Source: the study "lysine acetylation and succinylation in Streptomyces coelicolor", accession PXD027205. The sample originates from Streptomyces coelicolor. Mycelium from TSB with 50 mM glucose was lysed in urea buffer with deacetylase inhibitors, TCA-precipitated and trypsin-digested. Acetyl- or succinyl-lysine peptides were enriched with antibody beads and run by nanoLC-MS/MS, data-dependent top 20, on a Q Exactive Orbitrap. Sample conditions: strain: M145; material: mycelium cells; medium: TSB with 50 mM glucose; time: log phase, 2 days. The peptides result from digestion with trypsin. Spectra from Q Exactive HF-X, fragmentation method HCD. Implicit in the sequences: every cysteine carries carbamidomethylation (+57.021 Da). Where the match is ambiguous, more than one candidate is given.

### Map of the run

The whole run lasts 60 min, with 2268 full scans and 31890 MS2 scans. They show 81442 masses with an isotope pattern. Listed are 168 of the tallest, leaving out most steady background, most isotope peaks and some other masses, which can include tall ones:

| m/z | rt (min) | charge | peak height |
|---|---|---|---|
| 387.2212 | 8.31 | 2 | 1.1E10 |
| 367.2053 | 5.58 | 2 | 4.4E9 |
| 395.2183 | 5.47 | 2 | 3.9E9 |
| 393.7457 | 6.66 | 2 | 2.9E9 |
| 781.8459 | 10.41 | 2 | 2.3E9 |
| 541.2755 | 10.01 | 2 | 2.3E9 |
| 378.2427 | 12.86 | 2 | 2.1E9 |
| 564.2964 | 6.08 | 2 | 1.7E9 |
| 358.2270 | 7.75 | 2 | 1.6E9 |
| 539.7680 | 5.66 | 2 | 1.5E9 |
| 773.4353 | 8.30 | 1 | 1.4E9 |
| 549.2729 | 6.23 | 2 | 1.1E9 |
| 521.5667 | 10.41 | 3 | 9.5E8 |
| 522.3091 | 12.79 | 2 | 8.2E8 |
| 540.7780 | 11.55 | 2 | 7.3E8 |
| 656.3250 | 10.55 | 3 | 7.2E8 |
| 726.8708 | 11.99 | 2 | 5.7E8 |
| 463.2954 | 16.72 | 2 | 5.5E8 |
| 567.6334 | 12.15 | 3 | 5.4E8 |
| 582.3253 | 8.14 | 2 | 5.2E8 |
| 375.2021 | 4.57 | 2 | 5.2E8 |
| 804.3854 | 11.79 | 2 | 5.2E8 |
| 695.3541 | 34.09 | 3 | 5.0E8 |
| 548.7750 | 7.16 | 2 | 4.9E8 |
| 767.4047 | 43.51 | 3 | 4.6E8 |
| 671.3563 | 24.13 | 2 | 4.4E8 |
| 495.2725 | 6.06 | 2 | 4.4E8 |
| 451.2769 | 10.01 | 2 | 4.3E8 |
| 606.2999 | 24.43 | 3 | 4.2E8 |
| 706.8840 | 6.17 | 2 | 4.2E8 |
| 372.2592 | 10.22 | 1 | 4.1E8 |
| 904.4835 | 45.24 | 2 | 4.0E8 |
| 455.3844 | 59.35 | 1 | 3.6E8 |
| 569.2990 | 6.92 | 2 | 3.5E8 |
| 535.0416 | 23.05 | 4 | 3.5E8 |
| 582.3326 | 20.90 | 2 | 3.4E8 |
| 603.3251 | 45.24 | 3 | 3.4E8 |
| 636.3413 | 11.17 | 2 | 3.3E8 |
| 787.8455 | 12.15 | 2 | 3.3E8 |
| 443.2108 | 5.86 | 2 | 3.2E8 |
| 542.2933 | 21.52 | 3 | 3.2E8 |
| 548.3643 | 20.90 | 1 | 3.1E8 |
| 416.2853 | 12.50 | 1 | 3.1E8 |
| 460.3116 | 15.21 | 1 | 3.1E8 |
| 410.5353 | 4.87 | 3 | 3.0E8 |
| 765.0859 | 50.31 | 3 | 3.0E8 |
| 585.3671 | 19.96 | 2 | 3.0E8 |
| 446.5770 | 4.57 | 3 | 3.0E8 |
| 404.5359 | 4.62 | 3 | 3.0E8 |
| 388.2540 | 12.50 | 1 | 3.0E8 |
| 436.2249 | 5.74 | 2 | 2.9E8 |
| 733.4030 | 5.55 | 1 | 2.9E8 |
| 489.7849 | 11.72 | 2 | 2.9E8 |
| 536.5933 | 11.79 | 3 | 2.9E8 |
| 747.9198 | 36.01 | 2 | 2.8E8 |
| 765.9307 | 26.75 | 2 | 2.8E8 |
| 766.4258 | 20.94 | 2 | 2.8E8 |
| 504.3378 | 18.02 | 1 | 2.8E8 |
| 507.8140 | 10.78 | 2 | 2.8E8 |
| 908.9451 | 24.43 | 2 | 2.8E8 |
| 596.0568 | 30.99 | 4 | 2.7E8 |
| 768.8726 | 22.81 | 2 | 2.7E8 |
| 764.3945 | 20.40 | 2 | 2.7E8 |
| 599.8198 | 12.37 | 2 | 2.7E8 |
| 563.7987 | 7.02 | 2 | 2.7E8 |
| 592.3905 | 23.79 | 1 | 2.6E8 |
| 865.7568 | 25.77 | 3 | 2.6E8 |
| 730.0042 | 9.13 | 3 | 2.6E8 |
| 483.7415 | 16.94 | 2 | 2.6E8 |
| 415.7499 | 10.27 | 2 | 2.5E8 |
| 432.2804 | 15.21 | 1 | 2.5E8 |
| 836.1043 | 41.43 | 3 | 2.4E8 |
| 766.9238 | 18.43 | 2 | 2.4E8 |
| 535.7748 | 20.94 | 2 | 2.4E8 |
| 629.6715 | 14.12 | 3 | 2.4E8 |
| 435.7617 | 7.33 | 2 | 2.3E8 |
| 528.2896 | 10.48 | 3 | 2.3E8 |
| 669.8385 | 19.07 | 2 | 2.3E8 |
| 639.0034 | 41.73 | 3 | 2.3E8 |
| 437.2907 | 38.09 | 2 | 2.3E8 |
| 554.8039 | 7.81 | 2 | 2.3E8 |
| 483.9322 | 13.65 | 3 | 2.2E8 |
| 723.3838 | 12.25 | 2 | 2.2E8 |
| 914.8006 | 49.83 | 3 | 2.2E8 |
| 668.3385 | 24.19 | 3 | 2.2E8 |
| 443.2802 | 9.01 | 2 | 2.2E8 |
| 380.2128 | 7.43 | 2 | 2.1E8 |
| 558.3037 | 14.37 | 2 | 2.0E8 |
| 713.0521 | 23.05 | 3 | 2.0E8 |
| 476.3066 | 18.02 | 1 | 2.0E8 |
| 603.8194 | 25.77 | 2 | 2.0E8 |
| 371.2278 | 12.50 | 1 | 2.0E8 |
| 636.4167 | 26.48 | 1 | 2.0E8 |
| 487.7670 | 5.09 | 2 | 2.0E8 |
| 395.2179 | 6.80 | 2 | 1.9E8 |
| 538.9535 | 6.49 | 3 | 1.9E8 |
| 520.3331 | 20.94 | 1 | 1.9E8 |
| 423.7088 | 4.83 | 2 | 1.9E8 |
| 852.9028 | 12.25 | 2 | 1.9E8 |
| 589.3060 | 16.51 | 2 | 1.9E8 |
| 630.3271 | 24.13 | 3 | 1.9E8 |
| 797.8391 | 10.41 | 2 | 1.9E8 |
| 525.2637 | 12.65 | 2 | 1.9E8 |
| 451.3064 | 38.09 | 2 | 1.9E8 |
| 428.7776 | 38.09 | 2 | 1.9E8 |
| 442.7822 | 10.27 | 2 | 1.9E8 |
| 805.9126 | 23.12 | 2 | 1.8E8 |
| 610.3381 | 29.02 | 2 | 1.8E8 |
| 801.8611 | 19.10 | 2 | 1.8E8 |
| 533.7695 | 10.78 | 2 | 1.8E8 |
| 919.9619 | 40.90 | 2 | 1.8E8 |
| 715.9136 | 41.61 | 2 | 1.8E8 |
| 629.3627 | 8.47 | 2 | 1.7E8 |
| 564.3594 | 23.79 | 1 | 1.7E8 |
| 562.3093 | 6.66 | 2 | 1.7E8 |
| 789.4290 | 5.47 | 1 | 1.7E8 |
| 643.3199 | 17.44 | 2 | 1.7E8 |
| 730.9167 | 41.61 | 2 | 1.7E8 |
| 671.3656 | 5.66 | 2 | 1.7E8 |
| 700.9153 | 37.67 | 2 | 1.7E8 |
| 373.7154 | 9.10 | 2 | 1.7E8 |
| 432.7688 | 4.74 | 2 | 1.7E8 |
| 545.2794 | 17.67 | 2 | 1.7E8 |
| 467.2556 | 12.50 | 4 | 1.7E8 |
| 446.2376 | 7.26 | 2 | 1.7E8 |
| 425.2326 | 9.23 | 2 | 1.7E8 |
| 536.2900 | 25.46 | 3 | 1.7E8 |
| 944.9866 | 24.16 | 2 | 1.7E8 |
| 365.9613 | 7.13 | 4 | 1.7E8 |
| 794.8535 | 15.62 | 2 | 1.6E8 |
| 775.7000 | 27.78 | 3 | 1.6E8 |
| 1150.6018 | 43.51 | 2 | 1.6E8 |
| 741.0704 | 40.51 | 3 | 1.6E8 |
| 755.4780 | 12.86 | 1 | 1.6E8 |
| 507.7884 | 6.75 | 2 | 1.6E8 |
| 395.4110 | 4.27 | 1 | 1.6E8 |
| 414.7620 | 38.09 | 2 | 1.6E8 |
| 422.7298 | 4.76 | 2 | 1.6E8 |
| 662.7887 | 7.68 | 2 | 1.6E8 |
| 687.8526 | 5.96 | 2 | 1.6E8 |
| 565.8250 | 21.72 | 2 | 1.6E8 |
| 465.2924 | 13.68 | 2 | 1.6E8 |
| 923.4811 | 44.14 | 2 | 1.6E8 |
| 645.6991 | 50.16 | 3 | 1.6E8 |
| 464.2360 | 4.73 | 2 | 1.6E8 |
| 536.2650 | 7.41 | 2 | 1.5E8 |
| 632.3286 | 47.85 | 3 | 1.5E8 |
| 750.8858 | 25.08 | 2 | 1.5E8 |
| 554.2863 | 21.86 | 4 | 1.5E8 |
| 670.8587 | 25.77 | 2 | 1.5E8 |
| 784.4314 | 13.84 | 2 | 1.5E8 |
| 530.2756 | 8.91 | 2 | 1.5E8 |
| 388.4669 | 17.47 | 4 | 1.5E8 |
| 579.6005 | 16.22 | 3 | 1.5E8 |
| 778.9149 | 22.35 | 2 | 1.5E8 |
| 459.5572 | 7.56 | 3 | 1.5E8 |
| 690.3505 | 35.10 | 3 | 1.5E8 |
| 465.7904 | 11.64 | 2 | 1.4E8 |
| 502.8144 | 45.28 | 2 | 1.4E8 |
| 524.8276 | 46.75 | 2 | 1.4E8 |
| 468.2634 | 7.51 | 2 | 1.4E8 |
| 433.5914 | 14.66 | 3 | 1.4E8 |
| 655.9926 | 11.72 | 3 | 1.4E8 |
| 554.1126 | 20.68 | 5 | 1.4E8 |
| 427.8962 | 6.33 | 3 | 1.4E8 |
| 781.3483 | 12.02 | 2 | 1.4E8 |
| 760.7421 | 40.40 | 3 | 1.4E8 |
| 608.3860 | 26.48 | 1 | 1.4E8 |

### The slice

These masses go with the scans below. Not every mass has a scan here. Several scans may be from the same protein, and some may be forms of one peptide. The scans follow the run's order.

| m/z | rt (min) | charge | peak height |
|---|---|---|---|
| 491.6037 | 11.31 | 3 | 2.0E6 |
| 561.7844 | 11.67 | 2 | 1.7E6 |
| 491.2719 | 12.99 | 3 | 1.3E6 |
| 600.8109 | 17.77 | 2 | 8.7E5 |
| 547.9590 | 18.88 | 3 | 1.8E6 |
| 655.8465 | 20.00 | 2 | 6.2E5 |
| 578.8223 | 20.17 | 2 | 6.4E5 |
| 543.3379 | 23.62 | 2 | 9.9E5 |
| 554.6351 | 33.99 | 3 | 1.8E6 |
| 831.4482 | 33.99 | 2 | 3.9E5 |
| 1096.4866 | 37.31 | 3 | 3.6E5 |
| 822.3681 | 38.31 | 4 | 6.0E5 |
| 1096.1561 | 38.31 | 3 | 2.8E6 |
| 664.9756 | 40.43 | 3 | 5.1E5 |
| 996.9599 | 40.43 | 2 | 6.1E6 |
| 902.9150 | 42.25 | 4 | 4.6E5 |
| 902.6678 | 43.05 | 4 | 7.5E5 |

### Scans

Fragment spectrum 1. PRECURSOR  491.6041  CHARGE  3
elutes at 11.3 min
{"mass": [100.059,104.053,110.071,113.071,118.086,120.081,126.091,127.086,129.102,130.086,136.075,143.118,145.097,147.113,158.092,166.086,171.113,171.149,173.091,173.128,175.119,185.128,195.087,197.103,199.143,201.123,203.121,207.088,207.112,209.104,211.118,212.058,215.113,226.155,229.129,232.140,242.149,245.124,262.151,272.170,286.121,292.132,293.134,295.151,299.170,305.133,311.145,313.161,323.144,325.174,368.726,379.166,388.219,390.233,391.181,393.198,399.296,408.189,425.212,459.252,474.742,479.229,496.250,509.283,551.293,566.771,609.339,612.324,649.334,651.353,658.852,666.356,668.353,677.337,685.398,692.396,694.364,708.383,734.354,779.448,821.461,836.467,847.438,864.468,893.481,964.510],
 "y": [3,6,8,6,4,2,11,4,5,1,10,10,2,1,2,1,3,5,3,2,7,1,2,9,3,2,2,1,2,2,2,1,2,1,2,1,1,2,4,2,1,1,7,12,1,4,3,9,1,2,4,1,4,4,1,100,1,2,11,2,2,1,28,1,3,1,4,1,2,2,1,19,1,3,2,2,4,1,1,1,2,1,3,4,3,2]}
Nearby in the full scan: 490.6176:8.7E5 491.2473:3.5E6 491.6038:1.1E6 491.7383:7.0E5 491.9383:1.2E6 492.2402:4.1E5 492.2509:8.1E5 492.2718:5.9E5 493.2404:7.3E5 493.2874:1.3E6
Annotation:
- 175.12: y1 +R
- 262.15: y2 +S
- 425.21: y3 +Y
- 496.25: y4 +A
- 609.34: y5 +I
- 666.36: y6 +G
- 779.45: y7 +I
- 836.47: y8 +G
- 893.48: y9 +G
- 964.51: y10 +A
- 551.29: y11²⁺ +H
- 201.12: b2 +LS
- 509.28: b4 +K(carb)H
- 694.36: b7 +AGG
- 864.47: b9 +IG
- 158.09: y1-NH3
- 245.12: y2-NH3
- 408.19: y3-NH3
- 479.23: y4-NH3
- 649.33: y6-NH3
- 325.17: y6-NH3²⁺
- 677.34: b7-NH3
- 847.44: b9-NH3
- 173.13: a2
- 242.15: GIA internal
- 299.17: AGGI internal
- 323.14: HAGG internal
- 110.07: Imm-H
- 136.08: Imm-Y
Proposed peptide: LSK(carb)HAGGIGIAYSR
Match confidence: leaning
Lower-ranked matches: (carb)-LSKHAGGIGIAYSR (doubtful)
Localization is not certain.
From: Ribonucleoside-diphosphate reductase (nrdA, Q9L3F5)

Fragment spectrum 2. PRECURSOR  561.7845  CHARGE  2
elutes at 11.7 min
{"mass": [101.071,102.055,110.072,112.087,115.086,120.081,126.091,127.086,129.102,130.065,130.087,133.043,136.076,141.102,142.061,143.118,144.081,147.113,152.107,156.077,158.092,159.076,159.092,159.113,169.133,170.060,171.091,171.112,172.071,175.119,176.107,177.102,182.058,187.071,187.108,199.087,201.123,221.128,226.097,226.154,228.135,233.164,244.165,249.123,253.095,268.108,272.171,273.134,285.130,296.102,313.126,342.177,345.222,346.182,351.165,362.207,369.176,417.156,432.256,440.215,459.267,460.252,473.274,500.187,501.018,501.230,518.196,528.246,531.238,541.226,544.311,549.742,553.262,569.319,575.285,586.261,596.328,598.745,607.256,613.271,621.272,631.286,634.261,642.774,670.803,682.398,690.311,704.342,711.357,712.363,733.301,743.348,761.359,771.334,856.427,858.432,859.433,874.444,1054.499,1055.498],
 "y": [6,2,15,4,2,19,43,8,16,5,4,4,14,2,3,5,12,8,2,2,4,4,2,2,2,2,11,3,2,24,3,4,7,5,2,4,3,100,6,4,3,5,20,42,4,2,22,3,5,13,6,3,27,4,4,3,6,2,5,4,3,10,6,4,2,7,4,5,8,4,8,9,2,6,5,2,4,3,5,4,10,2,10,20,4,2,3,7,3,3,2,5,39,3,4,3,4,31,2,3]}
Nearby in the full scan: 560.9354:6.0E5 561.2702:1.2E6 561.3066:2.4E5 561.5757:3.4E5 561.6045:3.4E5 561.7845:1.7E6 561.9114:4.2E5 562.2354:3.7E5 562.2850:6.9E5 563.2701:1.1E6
Annotation:
- 147.11: y1 +K
- 244.17: y2 +P
- 473.27: y5 +GAT
- 544.31: y6 +A
- 704.34: y7 +C
- 761.36: y8 +G
- 874.44: y9 +L
- 249.12: b2 +TF
- 362.21: b3 +L
- 129.10: y1-H2O
- 130.09: y1-NH3
- 226.15: y2-H2O
- 228.14: y5-H2O²⁺
- 743.35: y8-H2O
- 856.43: y9-H2O
- 221.13: a2
- 120.08: Imm-F
- 133.04: Imm-C(cam)
Proposed peptide: TFLGCAGATPK
Match confidence: confident
From: Ectoine dioxygenase (ectD, Q93RV9)

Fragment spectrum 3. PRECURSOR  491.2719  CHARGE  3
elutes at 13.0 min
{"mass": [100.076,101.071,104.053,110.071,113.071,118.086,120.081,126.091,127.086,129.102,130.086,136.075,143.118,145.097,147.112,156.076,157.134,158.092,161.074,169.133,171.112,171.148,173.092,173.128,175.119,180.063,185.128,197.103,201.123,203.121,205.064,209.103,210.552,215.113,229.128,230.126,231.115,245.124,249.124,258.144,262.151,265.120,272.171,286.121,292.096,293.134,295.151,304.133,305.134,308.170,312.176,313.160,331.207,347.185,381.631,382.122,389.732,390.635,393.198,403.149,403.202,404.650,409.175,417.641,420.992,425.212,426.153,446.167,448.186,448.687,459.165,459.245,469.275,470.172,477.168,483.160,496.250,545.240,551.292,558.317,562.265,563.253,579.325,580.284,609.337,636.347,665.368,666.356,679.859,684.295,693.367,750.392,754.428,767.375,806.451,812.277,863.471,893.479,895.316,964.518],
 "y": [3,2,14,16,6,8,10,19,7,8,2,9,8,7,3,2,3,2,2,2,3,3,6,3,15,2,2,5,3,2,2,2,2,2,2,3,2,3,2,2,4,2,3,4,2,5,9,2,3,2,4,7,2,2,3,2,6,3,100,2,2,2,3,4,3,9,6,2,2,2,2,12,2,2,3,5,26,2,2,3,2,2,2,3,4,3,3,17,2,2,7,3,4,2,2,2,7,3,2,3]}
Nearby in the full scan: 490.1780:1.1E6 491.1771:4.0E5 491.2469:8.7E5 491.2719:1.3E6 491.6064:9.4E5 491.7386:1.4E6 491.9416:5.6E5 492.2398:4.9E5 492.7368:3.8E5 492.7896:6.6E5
Annotation:
- 175.12: y1 +R
- 262.15: y2 +S
- 425.21: y3 +Y
- 496.25: y4 +A
- 609.34: y5 +I
- 666.36: y6 +G
- 893.48: y9 +GGI
- 964.52: y10 +A
- 551.29: y11²⁺ +H
- 679.86: y13²⁺ +SK(ac)
- 201.12: b2 +LS
- 579.33: b5 +K(ac)HA
- 636.35: b6 +G
- 693.37: b7 +G
- 347.19: b7²⁺
- 806.45: b8 +I
- 863.47: b9 +G
- 158.09: y1-NH3
- 245.12: y2-NH3
- 173.13: a2
- 665.37: a7
- 110.07: Imm-H
- 126.09: Imm-K(ac)-NH3
- 136.08: Imm-Y
- 143.12: Imm-K(ac)
Proposed peptide: LSK(ac)HAGGIGIAYSR
Match confidence: confident
From: Ribonucleoside-diphosphate reductase (nrdA, Q9L3F5)

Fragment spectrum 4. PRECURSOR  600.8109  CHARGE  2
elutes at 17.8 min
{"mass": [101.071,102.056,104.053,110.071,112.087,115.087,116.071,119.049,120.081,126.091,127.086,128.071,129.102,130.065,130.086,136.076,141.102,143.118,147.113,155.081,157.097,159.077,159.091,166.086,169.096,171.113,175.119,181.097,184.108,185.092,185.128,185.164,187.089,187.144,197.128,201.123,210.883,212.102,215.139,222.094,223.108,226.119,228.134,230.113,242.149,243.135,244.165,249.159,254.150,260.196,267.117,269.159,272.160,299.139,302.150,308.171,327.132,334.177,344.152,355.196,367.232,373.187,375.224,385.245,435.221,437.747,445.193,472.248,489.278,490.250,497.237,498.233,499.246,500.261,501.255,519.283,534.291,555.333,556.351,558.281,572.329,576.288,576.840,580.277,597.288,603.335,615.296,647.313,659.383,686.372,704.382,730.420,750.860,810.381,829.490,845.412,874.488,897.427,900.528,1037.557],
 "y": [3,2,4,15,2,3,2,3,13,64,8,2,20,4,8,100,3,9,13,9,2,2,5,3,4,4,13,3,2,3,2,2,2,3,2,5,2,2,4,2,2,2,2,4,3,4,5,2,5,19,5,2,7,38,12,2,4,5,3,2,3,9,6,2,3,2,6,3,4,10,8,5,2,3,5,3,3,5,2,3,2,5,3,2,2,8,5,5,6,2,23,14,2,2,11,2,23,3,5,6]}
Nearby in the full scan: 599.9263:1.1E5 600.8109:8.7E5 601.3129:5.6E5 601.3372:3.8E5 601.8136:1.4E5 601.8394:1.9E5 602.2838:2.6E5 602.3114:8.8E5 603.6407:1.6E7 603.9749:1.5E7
Annotation:
- 147.11: y1 +K
- 260.20: y2 +L
- 375.22: y3 +D
- 490.25: y4 +D
- 603.34: y5 +I
- 704.38: y6 +T
- 874.49: y7 +K(ac)
- 437.75: y7²⁺
- 1037.56: y8 +Y
- 519.28: y8²⁺
- 327.13: b2 +YY
- 497.24: b3 +K(ac)
- 129.10: y1-H2O
- 130.09: y1-NH3
- 686.37: y6-H2O
- 580.28: b4-H2O
- 299.14: a2
- 367.23: K(ac)TI-H2O internal
- 385.25: K(ac)TI internal
- 435.22: YK(ac)T internal
- 445.19: TIDD internal
- 126.09: Imm-K(ac)-NH3
- 136.08: Imm-Y
- 143.12: Imm-K(ac)
Proposed peptide: YYK(ac)TIDDLK
Match confidence: confident
From: Keratin, type I cytoskeletal 10 (KRT10, P13645, Homo sapiens) (or a close relative), a common contaminant

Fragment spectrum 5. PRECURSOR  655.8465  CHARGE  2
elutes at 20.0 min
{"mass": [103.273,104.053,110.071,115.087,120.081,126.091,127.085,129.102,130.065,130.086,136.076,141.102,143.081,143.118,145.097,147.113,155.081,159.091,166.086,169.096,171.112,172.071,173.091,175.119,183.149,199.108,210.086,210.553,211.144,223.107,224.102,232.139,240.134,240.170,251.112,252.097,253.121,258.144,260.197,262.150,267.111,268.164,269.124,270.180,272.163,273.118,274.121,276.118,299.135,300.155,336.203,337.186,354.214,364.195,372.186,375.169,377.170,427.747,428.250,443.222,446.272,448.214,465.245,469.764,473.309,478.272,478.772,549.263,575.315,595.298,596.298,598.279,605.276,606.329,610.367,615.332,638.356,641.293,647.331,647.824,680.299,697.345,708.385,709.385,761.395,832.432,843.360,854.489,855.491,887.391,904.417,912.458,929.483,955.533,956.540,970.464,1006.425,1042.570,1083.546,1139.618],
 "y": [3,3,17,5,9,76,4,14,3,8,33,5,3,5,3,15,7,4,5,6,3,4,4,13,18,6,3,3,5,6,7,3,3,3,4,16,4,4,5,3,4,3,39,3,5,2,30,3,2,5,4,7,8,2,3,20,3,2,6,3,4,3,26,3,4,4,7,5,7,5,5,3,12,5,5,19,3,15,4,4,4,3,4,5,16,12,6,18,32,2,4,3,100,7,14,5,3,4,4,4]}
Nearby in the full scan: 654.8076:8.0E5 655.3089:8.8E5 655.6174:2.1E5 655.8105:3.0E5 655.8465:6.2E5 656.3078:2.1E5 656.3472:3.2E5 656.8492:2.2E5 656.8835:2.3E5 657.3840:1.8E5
Annotation:
- 175.12: y1 +R
- 446.27: y3 +K(ac)T
- 575.32: y4 +E
- 761.40: y5 +W
- 832.43: y6 +A
- 929.48: y7 +P
- 465.25: y7²⁺
- 1042.57: y8 +L
- 1139.62: y9 +P
- 172.07: b2 +NG
- 269.12: b3 +P
- 912.46: y7-NH3
- 251.11: b3-H2O
- 252.10: b3-NH3
- 364.20: b4-H2O
- 647.33: parent-NH3²⁺
- 268.16: GPL internal
- 126.09: Imm-K(ac)-NH3
- 143.12: Imm-K(ac)
- 159.09: Imm-W
Proposed peptide: NGPLPAWEK(ac)TR
Match confidence: confident
From: Ribonucleoside-diphosphate reductase (nrdA, Q9L3F5)

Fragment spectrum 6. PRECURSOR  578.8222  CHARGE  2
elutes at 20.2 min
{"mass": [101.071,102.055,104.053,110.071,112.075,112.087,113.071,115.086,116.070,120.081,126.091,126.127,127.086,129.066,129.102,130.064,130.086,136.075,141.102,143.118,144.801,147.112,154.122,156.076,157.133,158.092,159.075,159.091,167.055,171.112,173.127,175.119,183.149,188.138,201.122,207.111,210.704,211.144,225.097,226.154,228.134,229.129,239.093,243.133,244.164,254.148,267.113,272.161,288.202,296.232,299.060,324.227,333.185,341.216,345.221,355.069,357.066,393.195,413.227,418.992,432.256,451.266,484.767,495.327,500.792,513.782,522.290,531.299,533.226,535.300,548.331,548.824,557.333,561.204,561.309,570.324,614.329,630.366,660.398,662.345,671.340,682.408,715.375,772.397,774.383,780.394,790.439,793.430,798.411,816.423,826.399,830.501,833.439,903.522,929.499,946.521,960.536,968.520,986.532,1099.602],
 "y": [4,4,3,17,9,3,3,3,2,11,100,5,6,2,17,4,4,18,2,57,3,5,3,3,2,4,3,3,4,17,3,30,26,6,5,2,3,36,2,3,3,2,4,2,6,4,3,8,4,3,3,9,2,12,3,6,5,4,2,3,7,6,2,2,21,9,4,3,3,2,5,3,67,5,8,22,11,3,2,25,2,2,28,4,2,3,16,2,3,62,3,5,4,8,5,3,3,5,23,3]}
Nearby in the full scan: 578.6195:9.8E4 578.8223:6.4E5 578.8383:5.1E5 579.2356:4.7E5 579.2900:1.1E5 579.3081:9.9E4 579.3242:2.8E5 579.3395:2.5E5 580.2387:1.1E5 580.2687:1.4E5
Annotation:
- 175.12: y1 +R
- 288.20: y2 +L
- 451.27: y3 +Y
- 614.33: y4 +Y
- 715.38: y5 +T
- 816.42: y6 +T
- 986.53: y7 +K(ac)
- 1099.60: y8 +L
- 171.11: b2 +GL
- 341.22: b3 +K(ac)
- 272.16: b5²⁺ +TT
- 158.09: y1-NH3
- 798.41: y6-H2O
- 968.52: y7-H2O
- 484.77: y7-H2O²⁺
- 143.12: a2
- 112.09: Imm-R-NH3
- 126.09: Imm-K(ac)-NH3
- 136.08: Imm-Y
Proposed peptide: GLK(ac)TTYYLR
Match confidence: confident
From: Ribonucleoside-diphosphate reductase (nrdA, Q9L3F5)

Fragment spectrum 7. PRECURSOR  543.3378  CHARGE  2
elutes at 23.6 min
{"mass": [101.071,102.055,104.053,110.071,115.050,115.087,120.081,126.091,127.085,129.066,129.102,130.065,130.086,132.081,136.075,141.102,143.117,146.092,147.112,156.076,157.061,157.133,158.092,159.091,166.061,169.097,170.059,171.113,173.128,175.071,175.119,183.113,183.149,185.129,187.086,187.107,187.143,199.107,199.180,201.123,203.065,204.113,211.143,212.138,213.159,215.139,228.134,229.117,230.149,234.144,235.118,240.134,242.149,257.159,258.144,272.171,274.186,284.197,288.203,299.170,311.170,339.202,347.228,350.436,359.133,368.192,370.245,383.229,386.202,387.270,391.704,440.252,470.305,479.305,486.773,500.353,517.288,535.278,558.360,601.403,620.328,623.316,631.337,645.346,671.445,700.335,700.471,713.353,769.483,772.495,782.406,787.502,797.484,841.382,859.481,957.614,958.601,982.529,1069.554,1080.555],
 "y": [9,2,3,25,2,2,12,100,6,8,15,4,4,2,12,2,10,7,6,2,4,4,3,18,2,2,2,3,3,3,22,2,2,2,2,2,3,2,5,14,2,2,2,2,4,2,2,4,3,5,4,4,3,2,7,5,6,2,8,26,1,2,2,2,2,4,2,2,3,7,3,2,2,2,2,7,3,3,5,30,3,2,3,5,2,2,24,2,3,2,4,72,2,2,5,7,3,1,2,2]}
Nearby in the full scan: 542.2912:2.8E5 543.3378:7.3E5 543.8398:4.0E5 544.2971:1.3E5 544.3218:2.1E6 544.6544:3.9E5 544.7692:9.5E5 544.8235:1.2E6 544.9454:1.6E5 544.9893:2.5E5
Annotation:
- 175.12: y1 +R
- 274.19: y2 +V
- 387.27: y3 +L
- 500.35: y4 +L
- 601.40: y5 +T
- 700.47: y6 +V
- 787.50: y7 +S
- 957.61: y8 +K(ac)
- 479.31: y8²⁺
- 129.07: b2 +GA
- 299.17: b3 +K(ac)
- 386.20: b4 +S
- 158.09: y1-NH3
- 257.16: y2-NH3
- 370.25: y3-NH3
- 769.48: y7-H2O
- 470.31: y8-H2O²⁺
- 368.19: b4-H2O
- 101.07: a2
- 126.09: Imm-K(ac)-NH3
- 143.12: Imm-K(ac)
Proposed peptide: GAK(ac)SVTLLVR
Match confidence: confident
From: Thioredoxin reductase (SCO7298, Q9K4L6)

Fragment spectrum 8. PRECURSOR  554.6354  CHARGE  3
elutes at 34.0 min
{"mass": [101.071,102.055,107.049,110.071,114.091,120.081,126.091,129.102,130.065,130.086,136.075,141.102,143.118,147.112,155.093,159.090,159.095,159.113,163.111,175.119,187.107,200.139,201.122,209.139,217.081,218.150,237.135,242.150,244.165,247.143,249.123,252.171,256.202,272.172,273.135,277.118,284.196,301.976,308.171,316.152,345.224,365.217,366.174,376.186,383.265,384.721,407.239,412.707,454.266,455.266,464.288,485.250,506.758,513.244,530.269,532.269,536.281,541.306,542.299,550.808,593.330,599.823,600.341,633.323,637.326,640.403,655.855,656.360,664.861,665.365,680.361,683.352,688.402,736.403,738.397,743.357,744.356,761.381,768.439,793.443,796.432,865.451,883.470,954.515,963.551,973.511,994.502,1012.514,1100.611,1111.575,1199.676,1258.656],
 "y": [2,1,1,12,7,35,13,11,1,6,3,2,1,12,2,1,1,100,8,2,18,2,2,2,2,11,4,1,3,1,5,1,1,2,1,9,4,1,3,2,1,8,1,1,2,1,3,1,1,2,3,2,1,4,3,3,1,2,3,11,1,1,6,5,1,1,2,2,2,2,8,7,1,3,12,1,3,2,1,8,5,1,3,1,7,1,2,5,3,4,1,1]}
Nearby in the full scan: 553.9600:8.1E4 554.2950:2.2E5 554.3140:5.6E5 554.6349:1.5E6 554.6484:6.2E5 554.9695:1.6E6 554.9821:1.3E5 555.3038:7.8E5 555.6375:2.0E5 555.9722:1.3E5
Annotation:
- 147.11: y1 +K
- 218.15: y2 +A
- 365.22: y3 +F
- 464.29: y4 +V
- 593.33: y5 +E
- 680.36: y6 +S
- 793.44: y7 +I
- 963.55: y8 +K(ac)
- 1100.61: y9 +H
- 550.81: y9²⁺
- 1199.68: y10 +V
- 600.34: y10²⁺
- 664.86: y11²⁺ +E
- 738.40: y12²⁺ +F
- 187.11: b2 +SV
- 129.10: y1-H2O
- 130.09: y1-NH3
- 200.14: y2-H2O
- 201.12: y2-NH3
- 542.30: y9-NH3²⁺
- 655.86: y11-H2O²⁺
- 159.11: a2
- 209.14: VH-CO internal
- 217.08: SE internal
- 237.14: VH internal
- 247.14: VF internal
- 249.12: FE-CO internal
- 256.20: K(ac)I-CO internal
- 277.12: FE internal
- 284.20: K(ac)I internal
- 308.17: HK(ac) internal
- 316.15: SEV internal
- 366.17: EVH internal
- 376.19: VFE internal
- 407.24: VHK(ac) internal
- 513.24: FEVH internal
- 536.28: EVHK(ac) internal
- 102.06: Imm-E
- 110.07: Imm-H
- 120.08: Imm-F
- 126.09: Imm-K(ac)-NH3
- 143.12: Imm-K(ac)
- 656.36: y11-H2O²⁺ iso1
- 665.37: y11²⁺ iso1
Proposed peptide: SVFEVHK(ac)ISEVFAK
Match confidence: confident
From: Ectoine dioxygenase (ectD, Q93RV9)

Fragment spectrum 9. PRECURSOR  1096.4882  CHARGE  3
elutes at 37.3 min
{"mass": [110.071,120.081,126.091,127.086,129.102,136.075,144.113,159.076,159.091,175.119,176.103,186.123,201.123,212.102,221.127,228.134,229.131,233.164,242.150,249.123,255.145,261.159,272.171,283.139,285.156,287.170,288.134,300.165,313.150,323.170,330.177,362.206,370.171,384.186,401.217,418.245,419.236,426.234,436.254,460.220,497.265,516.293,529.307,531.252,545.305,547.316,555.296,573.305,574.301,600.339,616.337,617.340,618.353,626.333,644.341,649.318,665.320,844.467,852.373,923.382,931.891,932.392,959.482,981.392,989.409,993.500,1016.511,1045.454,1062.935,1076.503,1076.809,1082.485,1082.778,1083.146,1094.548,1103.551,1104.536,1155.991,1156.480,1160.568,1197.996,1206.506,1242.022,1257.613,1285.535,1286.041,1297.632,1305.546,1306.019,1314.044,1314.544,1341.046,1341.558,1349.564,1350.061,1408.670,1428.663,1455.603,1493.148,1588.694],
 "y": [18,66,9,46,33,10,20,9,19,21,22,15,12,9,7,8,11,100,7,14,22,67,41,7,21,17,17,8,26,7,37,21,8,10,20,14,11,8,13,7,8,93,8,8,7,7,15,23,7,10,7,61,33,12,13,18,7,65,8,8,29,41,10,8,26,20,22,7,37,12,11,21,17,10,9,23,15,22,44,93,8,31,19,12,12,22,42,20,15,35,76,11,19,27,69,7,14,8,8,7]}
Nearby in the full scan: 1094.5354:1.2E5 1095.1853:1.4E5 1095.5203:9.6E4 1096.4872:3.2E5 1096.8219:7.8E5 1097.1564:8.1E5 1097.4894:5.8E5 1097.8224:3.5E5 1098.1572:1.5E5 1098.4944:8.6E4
Annotation:
- 175.12: y1 +R
- 272.17: y2 +P
- 516.29: y4 +PF
- 617.34: y5 +T
- 844.47: y7 +NI
- 959.48: y8 +D
- 1016.51: y9 +G
- 1103.55: y10 +S
- 1160.57: y11 +G
- 1297.63: y12 +H
- 649.32: y12²⁺
- 1428.66: y13 +M
- 1588.69: y14 +C
- 931.89: y16²⁺ +CN
- 989.41: y17²⁺ +D
- 1062.94: y18²⁺ +F
- 1155.99: y19²⁺ +W
- 1206.51: y20²⁺ +T
- 1242.02: y21²⁺ +A
- 1285.54: y22²⁺ +S
- 1314.04: y23²⁺ +G
- 1349.56: y24²⁺ +A
- 261.16: b2 +LF
- 362.21: b3 +T
- 255.15: y2-NH3
- 300.17: y5-H2O²⁺
- 923.38: y16-NH3²⁺
- 1198.00: y20-NH3²⁺
- 1305.55: y23-NH3²⁺
- 1341.05: y24-NH3²⁺
- 401.22: b4-H2O
- 233.16: a2
- 159.08: TG internal
- 221.13: FT-CO internal
- 228.13: GK(ac) internal
- 242.15: K(ac)A internal
- 249.12: FT internal
- 288.13: TW internal
- 426.23: NITP internal
- 110.07: Imm-H
- 120.08: Imm-F
- 126.09: Imm-K(ac)-NH3
- 159.09: Imm-W
- 932.39: y16²⁺ iso1
- 1286.04: y22²⁺ iso1
- 1314.54: y23²⁺ iso1
- 1341.56: y24-NH3²⁺ iso1
- 1350.06: y24²⁺ iso1
Proposed peptide: LFTGK(ac)AGSATWFDCNCMHGSGDNITPFPR with an M+1 precursor
Match confidence: confident
From: Ectoine dioxygenase (ectD, Q93RV9)

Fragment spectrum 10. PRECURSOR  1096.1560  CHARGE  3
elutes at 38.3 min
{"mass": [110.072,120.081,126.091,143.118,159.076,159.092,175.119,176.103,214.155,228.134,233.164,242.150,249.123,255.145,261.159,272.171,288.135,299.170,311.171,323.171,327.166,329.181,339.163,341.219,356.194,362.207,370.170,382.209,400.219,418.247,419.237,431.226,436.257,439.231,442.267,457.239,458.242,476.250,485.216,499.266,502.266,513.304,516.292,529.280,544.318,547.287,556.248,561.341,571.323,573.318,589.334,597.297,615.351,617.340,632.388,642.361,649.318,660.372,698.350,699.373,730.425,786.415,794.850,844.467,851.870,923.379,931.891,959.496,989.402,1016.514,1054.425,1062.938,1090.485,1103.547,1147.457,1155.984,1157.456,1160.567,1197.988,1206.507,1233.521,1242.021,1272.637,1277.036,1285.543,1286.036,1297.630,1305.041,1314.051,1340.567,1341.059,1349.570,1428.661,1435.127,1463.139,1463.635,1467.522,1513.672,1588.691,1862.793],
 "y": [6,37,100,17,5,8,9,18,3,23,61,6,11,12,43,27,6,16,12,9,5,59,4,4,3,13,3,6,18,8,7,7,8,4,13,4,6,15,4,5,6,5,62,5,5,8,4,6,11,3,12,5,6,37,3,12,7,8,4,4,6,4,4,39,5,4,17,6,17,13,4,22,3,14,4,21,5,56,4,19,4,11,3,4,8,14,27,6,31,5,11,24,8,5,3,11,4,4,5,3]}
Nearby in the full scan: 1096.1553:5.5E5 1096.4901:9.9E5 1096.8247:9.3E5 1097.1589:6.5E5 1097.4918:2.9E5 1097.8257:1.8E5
Annotation:
- 175.12: y1 +R
- 272.17: y2 +P
- 419.24: y3 +F
- 516.29: y4 +P
- 617.34: y5 +T
- 730.43: y6 +I
- 844.47: y7 +N
- 959.50: y8 +D
- 1016.51: y9 +G
- 1103.55: y10 +S
- 1160.57: y11 +G
- 1297.63: y12 +H
- 649.32: y12²⁺
- 1428.66: y13 +M
- 1588.69: y14 +C
- 794.85: y14²⁺
- 851.87: y15²⁺ +N
- 931.89: y16²⁺ +C
- 989.40: y17²⁺ +D
- 1062.94: y18²⁺ +F
- 1155.98: y19²⁺ +W
- 1206.51: y20²⁺ +T
- 1242.02: y21²⁺ +A
- 1285.54: y22²⁺ +S
- 1314.05: y23²⁺ +G
- 1349.57: y24²⁺ +A
- 1463.14: y26²⁺ +GK(ac)
- 261.16: b2 +LF
- 362.21: b3 +T
- 589.33: b5 +GK(ac)
- 660.37: b6 +A
- 255.15: y2-NH3
- 499.27: y4-NH3
- 923.38: y16-NH3²⁺
- 1054.43: y18-NH3²⁺
- 1147.46: y19-NH3²⁺
- 1197.99: y20-NH3²⁺
- 1305.04: y23-H2O²⁺
- 1340.57: y24-H2O²⁺
- 1341.06: y24-NH3²⁺
- 571.32: b5-H2O
- 642.36: b6-H2O
- 786.42: b8-H2O
- 233.16: a2
- 561.34: a5
- 1090.49: parent-NH3³⁺
- 159.08: TG internal
- 214.16: K(ac)A-CO internal
- 228.13: GK(ac) internal
- 242.15: K(ac)A internal
- 249.12: FT internal
- 288.14: TW internal
- 299.17: GK(ac)A internal
- 311.17: TGK(ac)-H2O internal
- 329.18: TGK(ac) internal
- 356.19: GK(ac)AG internal
- 400.22: TGK(ac)A internal
- 476.25: FTGK(ac) internal
- 110.07: Imm-H
- 120.08: Imm-F
- 126.09: Imm-K(ac)-NH3
- 143.12: Imm-K(ac)
- 159.09: Imm-W
- 1286.04: y22²⁺ iso1
- 1463.64: y26²⁺ iso1
Proposed peptide: LFTGK(ac)AGSATWFDCNCMHGSGDNITPFPR
Match confidence: confident
From: Ectoine dioxygenase (ectD, Q93RV9)

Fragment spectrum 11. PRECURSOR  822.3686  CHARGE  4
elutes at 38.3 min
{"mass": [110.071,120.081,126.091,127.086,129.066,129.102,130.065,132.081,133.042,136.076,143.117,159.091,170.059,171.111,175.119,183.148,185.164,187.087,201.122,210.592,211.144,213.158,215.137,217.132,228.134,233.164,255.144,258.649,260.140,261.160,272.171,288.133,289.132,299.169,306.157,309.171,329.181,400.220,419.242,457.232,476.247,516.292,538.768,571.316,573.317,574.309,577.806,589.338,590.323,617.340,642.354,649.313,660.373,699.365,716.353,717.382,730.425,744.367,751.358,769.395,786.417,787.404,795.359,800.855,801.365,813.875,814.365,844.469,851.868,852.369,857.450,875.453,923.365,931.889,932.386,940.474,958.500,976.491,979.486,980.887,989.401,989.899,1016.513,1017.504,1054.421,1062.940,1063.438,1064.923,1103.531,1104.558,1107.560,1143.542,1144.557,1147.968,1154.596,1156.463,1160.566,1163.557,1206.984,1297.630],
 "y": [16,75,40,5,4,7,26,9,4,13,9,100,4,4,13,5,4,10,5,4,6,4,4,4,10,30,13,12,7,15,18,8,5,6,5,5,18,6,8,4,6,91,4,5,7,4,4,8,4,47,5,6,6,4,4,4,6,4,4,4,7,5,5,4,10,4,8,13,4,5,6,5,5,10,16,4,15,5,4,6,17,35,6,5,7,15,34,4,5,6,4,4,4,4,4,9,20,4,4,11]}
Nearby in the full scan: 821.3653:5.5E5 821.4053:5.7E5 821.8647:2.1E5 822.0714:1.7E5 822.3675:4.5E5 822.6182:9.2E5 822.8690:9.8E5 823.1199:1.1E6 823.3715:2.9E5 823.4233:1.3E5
Same neutral mass as scan 10, at another charge and at about the same time. Recurring here: scan 10's y10, y11, y12, y12²⁺, y15²⁺, y16²⁺, y17²⁺ and y18²⁺.
Annotation:
- 175.12: y1 +R
- 272.17: y2 +P
- 419.24: y3 +F
- 516.29: y4 +P
- 258.65: y4²⁺
- 617.34: y5 +T
- 309.17: y5²⁺
- 730.43: y6 +I
- 844.47: y7 +N
- 1016.51: y9 +GD
- 1103.53: y10 +S
- 1160.57: y11 +G
- 1297.63: y12 +H
- 649.31: y12²⁺
- 851.87: y15²⁺ +NCM
- 931.89: y16²⁺ +C
- 989.40: y17²⁺ +D
- 1062.94: y18²⁺ +F
- 261.16: b2 +LF
- 589.34: b5 +TGK(ac)
- 660.37: b6 +A
- 717.38: b7 +G
- 875.45: b9 +SA
- 976.49: b10 +T
- 255.14: y2-NH3
- 1143.54: y11-NH3
- 923.37: y16-NH3²⁺
- 980.89: y17-NH3²⁺
- 1054.42: y18-NH3²⁺
- 571.32: b5-H2O
- 642.35: b6-H2O
- 786.42: b8-H2O
- 787.40: b8-NH3
- 857.45: b9-H2O
- 958.50: b10-H2O
- 1144.56: b11-H2O
- 233.16: a2
- 129.07: AG internal
- 215.14: IT internal
- 228.13: GK(ac) internal
- 260.14: TW-CO internal
- 288.13: TW internal
- 299.17: GK(ac)A internal
- 329.18: TGK(ac) internal
- 400.22: TGK(ac)A internal
- 476.25: FTGK(ac) internal
- 110.07: Imm-H
- 120.08: Imm-F
- 126.09: Imm-K(ac)-NH3
- 133.04: Imm-C(cam)
- 143.12: Imm-K(ac)
- 159.09: Imm-W
- 852.37: y15²⁺ iso1
- 932.39: y16²⁺ iso1
- 989.90: y17²⁺ iso1
- 1063.44: y18²⁺ iso1
Proposed peptide: LFTGK(ac)AGSATWFDCNCMHGSGDNITPFPR
Match confidence: confident
From: Ectoine dioxygenase (ectD, Q93RV9)

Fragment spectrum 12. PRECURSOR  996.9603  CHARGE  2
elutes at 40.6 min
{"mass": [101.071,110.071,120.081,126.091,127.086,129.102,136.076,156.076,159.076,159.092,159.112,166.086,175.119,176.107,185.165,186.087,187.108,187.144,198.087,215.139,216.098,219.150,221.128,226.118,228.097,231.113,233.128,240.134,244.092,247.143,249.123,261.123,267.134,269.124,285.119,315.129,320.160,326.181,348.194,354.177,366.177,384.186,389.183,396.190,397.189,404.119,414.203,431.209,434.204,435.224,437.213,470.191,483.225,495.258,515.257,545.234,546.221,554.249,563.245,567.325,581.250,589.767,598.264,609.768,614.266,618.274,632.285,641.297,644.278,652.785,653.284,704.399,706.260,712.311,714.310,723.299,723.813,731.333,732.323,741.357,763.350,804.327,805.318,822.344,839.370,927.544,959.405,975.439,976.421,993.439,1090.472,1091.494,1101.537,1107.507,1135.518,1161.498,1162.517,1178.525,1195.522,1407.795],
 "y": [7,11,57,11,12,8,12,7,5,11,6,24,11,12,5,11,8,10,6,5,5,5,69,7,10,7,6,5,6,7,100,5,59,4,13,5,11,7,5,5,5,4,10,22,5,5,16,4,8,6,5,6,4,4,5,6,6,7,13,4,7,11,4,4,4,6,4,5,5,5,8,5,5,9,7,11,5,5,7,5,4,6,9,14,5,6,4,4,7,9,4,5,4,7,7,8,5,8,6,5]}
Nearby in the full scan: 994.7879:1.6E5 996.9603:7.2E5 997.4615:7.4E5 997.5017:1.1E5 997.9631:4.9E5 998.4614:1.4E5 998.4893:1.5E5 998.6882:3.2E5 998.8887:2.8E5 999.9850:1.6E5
Annotation:
- 166.09: y1 +F
- 267.13: y2 +T
- 414.20: y3 +F
- 249.12: b2 +TF
- 320.16: b3 +A
- 434.20: b4 +N
- 563.25: b5 +E
- 822.34: b7 +CV
- 993.44: b8 +K(carb)
- 554.25: b9²⁺ +N
- 1178.53: b10 +A
- 589.77: b10²⁺
- 618.27: b11²⁺ +G
- 396.19: y3-H2O
- 495.26: y4-H2O
- 231.11: b2-H2O
- 545.23: b5-H2O
- 546.22: b5-NH3
- 804.33: b7-H2O
- 805.32: b7-NH3
- 975.44: b8-H2O
- 976.42: b8-NH3
- 1161.50: b10-NH3
- 581.25: b10-NH3²⁺
- 609.77: b11-NH3²⁺
- 652.79: b12-H2O²⁺
- 653.28: b12-NH3²⁺
- 221.13: a2
- 159.08: SA internal
- 159.11: SV-CO internal
- 186.09: AN internal
- 187.11: SV internal
- 198.09: AGS-H2O internal
- 216.10: AGS internal
- 219.15: VF-CO internal
- 244.09: NE internal
- 247.14: VF internal
- 315.13: ANE internal
- 348.19: VFT internal
- 431.21: CVK(carb) internal
- 435.22: SVFT internal
- 120.08: Imm-F
Proposed peptide: TFANECVK(carb)NAGSASVFTF
Match confidence: fairly confident
From: Subtilase-type protease inhibitor (sti1, P61152)

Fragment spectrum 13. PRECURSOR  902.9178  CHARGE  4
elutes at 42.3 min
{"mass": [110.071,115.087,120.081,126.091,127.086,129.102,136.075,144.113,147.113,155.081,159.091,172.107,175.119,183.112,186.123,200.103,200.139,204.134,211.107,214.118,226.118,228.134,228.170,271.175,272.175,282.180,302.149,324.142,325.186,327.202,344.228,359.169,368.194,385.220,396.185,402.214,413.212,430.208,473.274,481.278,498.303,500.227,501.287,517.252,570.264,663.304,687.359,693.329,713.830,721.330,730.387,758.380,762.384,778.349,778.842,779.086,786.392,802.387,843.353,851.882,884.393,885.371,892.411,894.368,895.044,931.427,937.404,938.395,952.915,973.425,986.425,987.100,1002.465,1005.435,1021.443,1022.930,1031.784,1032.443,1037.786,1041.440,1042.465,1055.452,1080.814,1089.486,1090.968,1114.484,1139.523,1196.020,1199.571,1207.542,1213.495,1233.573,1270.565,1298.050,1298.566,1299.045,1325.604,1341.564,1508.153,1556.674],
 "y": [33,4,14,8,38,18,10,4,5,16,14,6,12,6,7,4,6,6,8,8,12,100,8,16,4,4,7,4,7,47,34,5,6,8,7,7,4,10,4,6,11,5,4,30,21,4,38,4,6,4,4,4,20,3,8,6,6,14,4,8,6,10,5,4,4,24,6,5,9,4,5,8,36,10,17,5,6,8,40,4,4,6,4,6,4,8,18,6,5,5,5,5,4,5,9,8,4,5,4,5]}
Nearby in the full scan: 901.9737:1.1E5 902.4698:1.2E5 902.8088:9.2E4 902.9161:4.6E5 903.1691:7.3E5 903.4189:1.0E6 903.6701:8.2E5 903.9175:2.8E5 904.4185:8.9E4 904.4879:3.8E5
Annotation:
- 175.12: y1 +R
- 517.25: y4 +PNM
- 687.36: y6 +GL
- 802.39: y7 +D
- 931.43: y8 +E
- 1002.47: y9 +A
- 1139.52: y10 +H
- 570.26: y10²⁺
- 1325.60: y11 +W
- 663.30: y11²⁺
- 713.83: y12²⁺ +T
- 778.35: y13²⁺ +E
- 851.88: y14²⁺ +F
- 952.92: y16²⁺ +SD
- 1021.44: y17²⁺ +H
- 1114.48: y18²⁺ +W
- 1196.02: y19²⁺ +Y
- 1298.05: y21²⁺ +GF
- 1341.56: y22²⁺ +S
- 937.40: y24³⁺ +GA
- 986.43: y25³⁺ +F
- 1005.44: y26³⁺ +G
- 1037.79: y27³⁺ +P
- 228.13: b2 +IN
- 327.20: b3 +V
- 500.23: y4-NH3
- 211.11: b2-NH3
- 200.14: a2
- 127.09: PG-CO internal
- 155.08: PG internal
- 186.12: NV-CO internal
- 214.12: NV internal
- 302.15: PGF internal
- 324.14: WH internal
- 325.19: K(ac)PG internal
- 359.17: PGFG internal
- 430.21: PGFGA internal
- 481.28: NVK(ac)P internal
- 110.07: Imm-H
- 120.08: Imm-F
- 126.09: Imm-K(ac)-NH3
- 136.08: Imm-Y
- 159.09: Imm-W
Proposed peptide: INVK(ac)PGFGASGFYWHSDFETWHAEDGLPNMR with an M+1 precursor
Match confidence: confident
From: Ectoine dioxygenase (ectD, Q93RV9)

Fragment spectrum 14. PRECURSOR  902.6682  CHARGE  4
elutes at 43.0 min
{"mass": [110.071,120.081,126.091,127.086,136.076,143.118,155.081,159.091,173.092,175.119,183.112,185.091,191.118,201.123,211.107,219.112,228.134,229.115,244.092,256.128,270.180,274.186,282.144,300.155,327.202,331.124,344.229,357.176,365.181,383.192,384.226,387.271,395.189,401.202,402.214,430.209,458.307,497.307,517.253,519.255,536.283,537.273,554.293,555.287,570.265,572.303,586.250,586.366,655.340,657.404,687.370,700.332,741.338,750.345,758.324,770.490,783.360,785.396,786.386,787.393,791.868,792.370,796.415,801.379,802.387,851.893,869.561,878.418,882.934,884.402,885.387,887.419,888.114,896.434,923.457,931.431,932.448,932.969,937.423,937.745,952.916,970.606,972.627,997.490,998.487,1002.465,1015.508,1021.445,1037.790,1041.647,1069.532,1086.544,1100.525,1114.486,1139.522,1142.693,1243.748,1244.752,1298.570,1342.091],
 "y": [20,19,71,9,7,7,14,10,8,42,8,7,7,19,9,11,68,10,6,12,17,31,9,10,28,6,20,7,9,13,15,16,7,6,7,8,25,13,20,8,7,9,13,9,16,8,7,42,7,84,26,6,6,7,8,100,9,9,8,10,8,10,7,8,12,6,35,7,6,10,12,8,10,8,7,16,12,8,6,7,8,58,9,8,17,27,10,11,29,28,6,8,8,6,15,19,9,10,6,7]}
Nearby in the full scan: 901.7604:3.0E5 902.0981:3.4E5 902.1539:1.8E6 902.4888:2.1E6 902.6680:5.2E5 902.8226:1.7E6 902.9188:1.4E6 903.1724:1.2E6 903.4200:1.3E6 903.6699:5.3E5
Annotation:
- 175.12: y1 +R
- 517.25: y4 +PNM
- 802.39: y7 +DGL
- 931.43: y8 +E
- 1002.47: y9 +A
- 1139.52: y10 +H
- 570.27: y10²⁺
- 851.89: y14²⁺
- 952.92: y16²⁺ +SD
- 1021.45: y17²⁺ +H
- 1114.49: y18²⁺ +W
- 1037.79: y27³⁺
- 228.13: b2 +IN
- 327.20: b3 +V
- 497.31: b4 +K(ac)
- 211.11: b2-NH3
- 887.42: b16-NH3²⁺
- 383.19: DGLP internal
- 384.23: NVK(ac) internal
- 430.21: PGFGA internal
- 110.07: Imm-H
- 120.08: Imm-F
- 126.09: Imm-K(ac)-NH3
- 136.08: Imm-Y
- 143.12: Imm-K(ac)
- 159.09: Imm-W
Proposed peptide: INVK(ac)PGFGASGFYWHSDFETWHAEDGLPNMR
Match confidence: confident
From: Ectoine dioxygenase (ectD, Q93RV9)

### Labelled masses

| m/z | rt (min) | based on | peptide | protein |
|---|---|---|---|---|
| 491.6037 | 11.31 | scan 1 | LSK(carb)HAGGIGIAYSR (site uncertain) | nrdA |
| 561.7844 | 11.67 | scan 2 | TFLGCAGATPK | ectD |
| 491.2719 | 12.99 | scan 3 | LSK(ac)HAGGIGIAYSR | nrdA |
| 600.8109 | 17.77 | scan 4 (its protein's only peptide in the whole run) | YYK(ac)TIDDLK | KRT10 of Homo sapiens (or a close relative), a contaminant (rests on one peptide) |
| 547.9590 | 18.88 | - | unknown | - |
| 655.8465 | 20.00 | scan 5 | NGPLPAWEK(ac)TR | nrdA |
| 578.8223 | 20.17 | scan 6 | GLK(ac)TTYYLR | nrdA |
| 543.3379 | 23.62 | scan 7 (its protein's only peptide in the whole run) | GAK(ac)SVTLLVR | Thioredoxin reductase (Q9K4L6) (rests on one peptide) |
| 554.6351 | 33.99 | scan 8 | SVFEVHK(ac)ISEVFAK | ectD |
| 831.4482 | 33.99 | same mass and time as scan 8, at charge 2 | SVFEVHK(ac)ISEVFAK | ectD |
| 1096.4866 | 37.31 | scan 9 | LFTGK(ac)AGSATWFDCNCMHGSGDNITPFPR with an M+1 precursor | ectD |
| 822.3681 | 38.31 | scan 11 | LFTGK(ac)AGSATWFDCNCMHGSGDNITPFPR | ectD |
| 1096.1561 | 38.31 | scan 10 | LFTGK(ac)AGSATWFDCNCMHGSGDNITPFPR | ectD |
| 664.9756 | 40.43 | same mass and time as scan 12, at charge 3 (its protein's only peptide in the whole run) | TFANECVK(carb)NAGSASVFTF | sti1 (rests on one peptide) |
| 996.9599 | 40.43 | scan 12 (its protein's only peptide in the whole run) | TFANECVK(carb)NAGSASVFTF | sti1 (rests on one peptide) |
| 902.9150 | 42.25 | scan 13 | INVK(ac)PGFGASGFYWHSDFETWHAEDGLPNMR with an M+1 precursor | ectD |
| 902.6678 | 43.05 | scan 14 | INVK(ac)PGFGASGFYWHSDFETWHAEDGLPNMR | ectD |

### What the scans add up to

- Scans 1, 3, 5 and 6: 3 peptides of Ribonucleoside-diphosphate reductase (nrdA, Q9L3F5). These scans cover residues 249-262, 560-570 and 741-749 of its 791 residues.
- Scans 2, 8, 9, 10, 11, 13 and 14: 4 peptides of Ectoine dioxygenase (ectD, Q93RV9). These scans cover residues 97-110, 136-166, 193-203 and 234-262 of its 299 residues.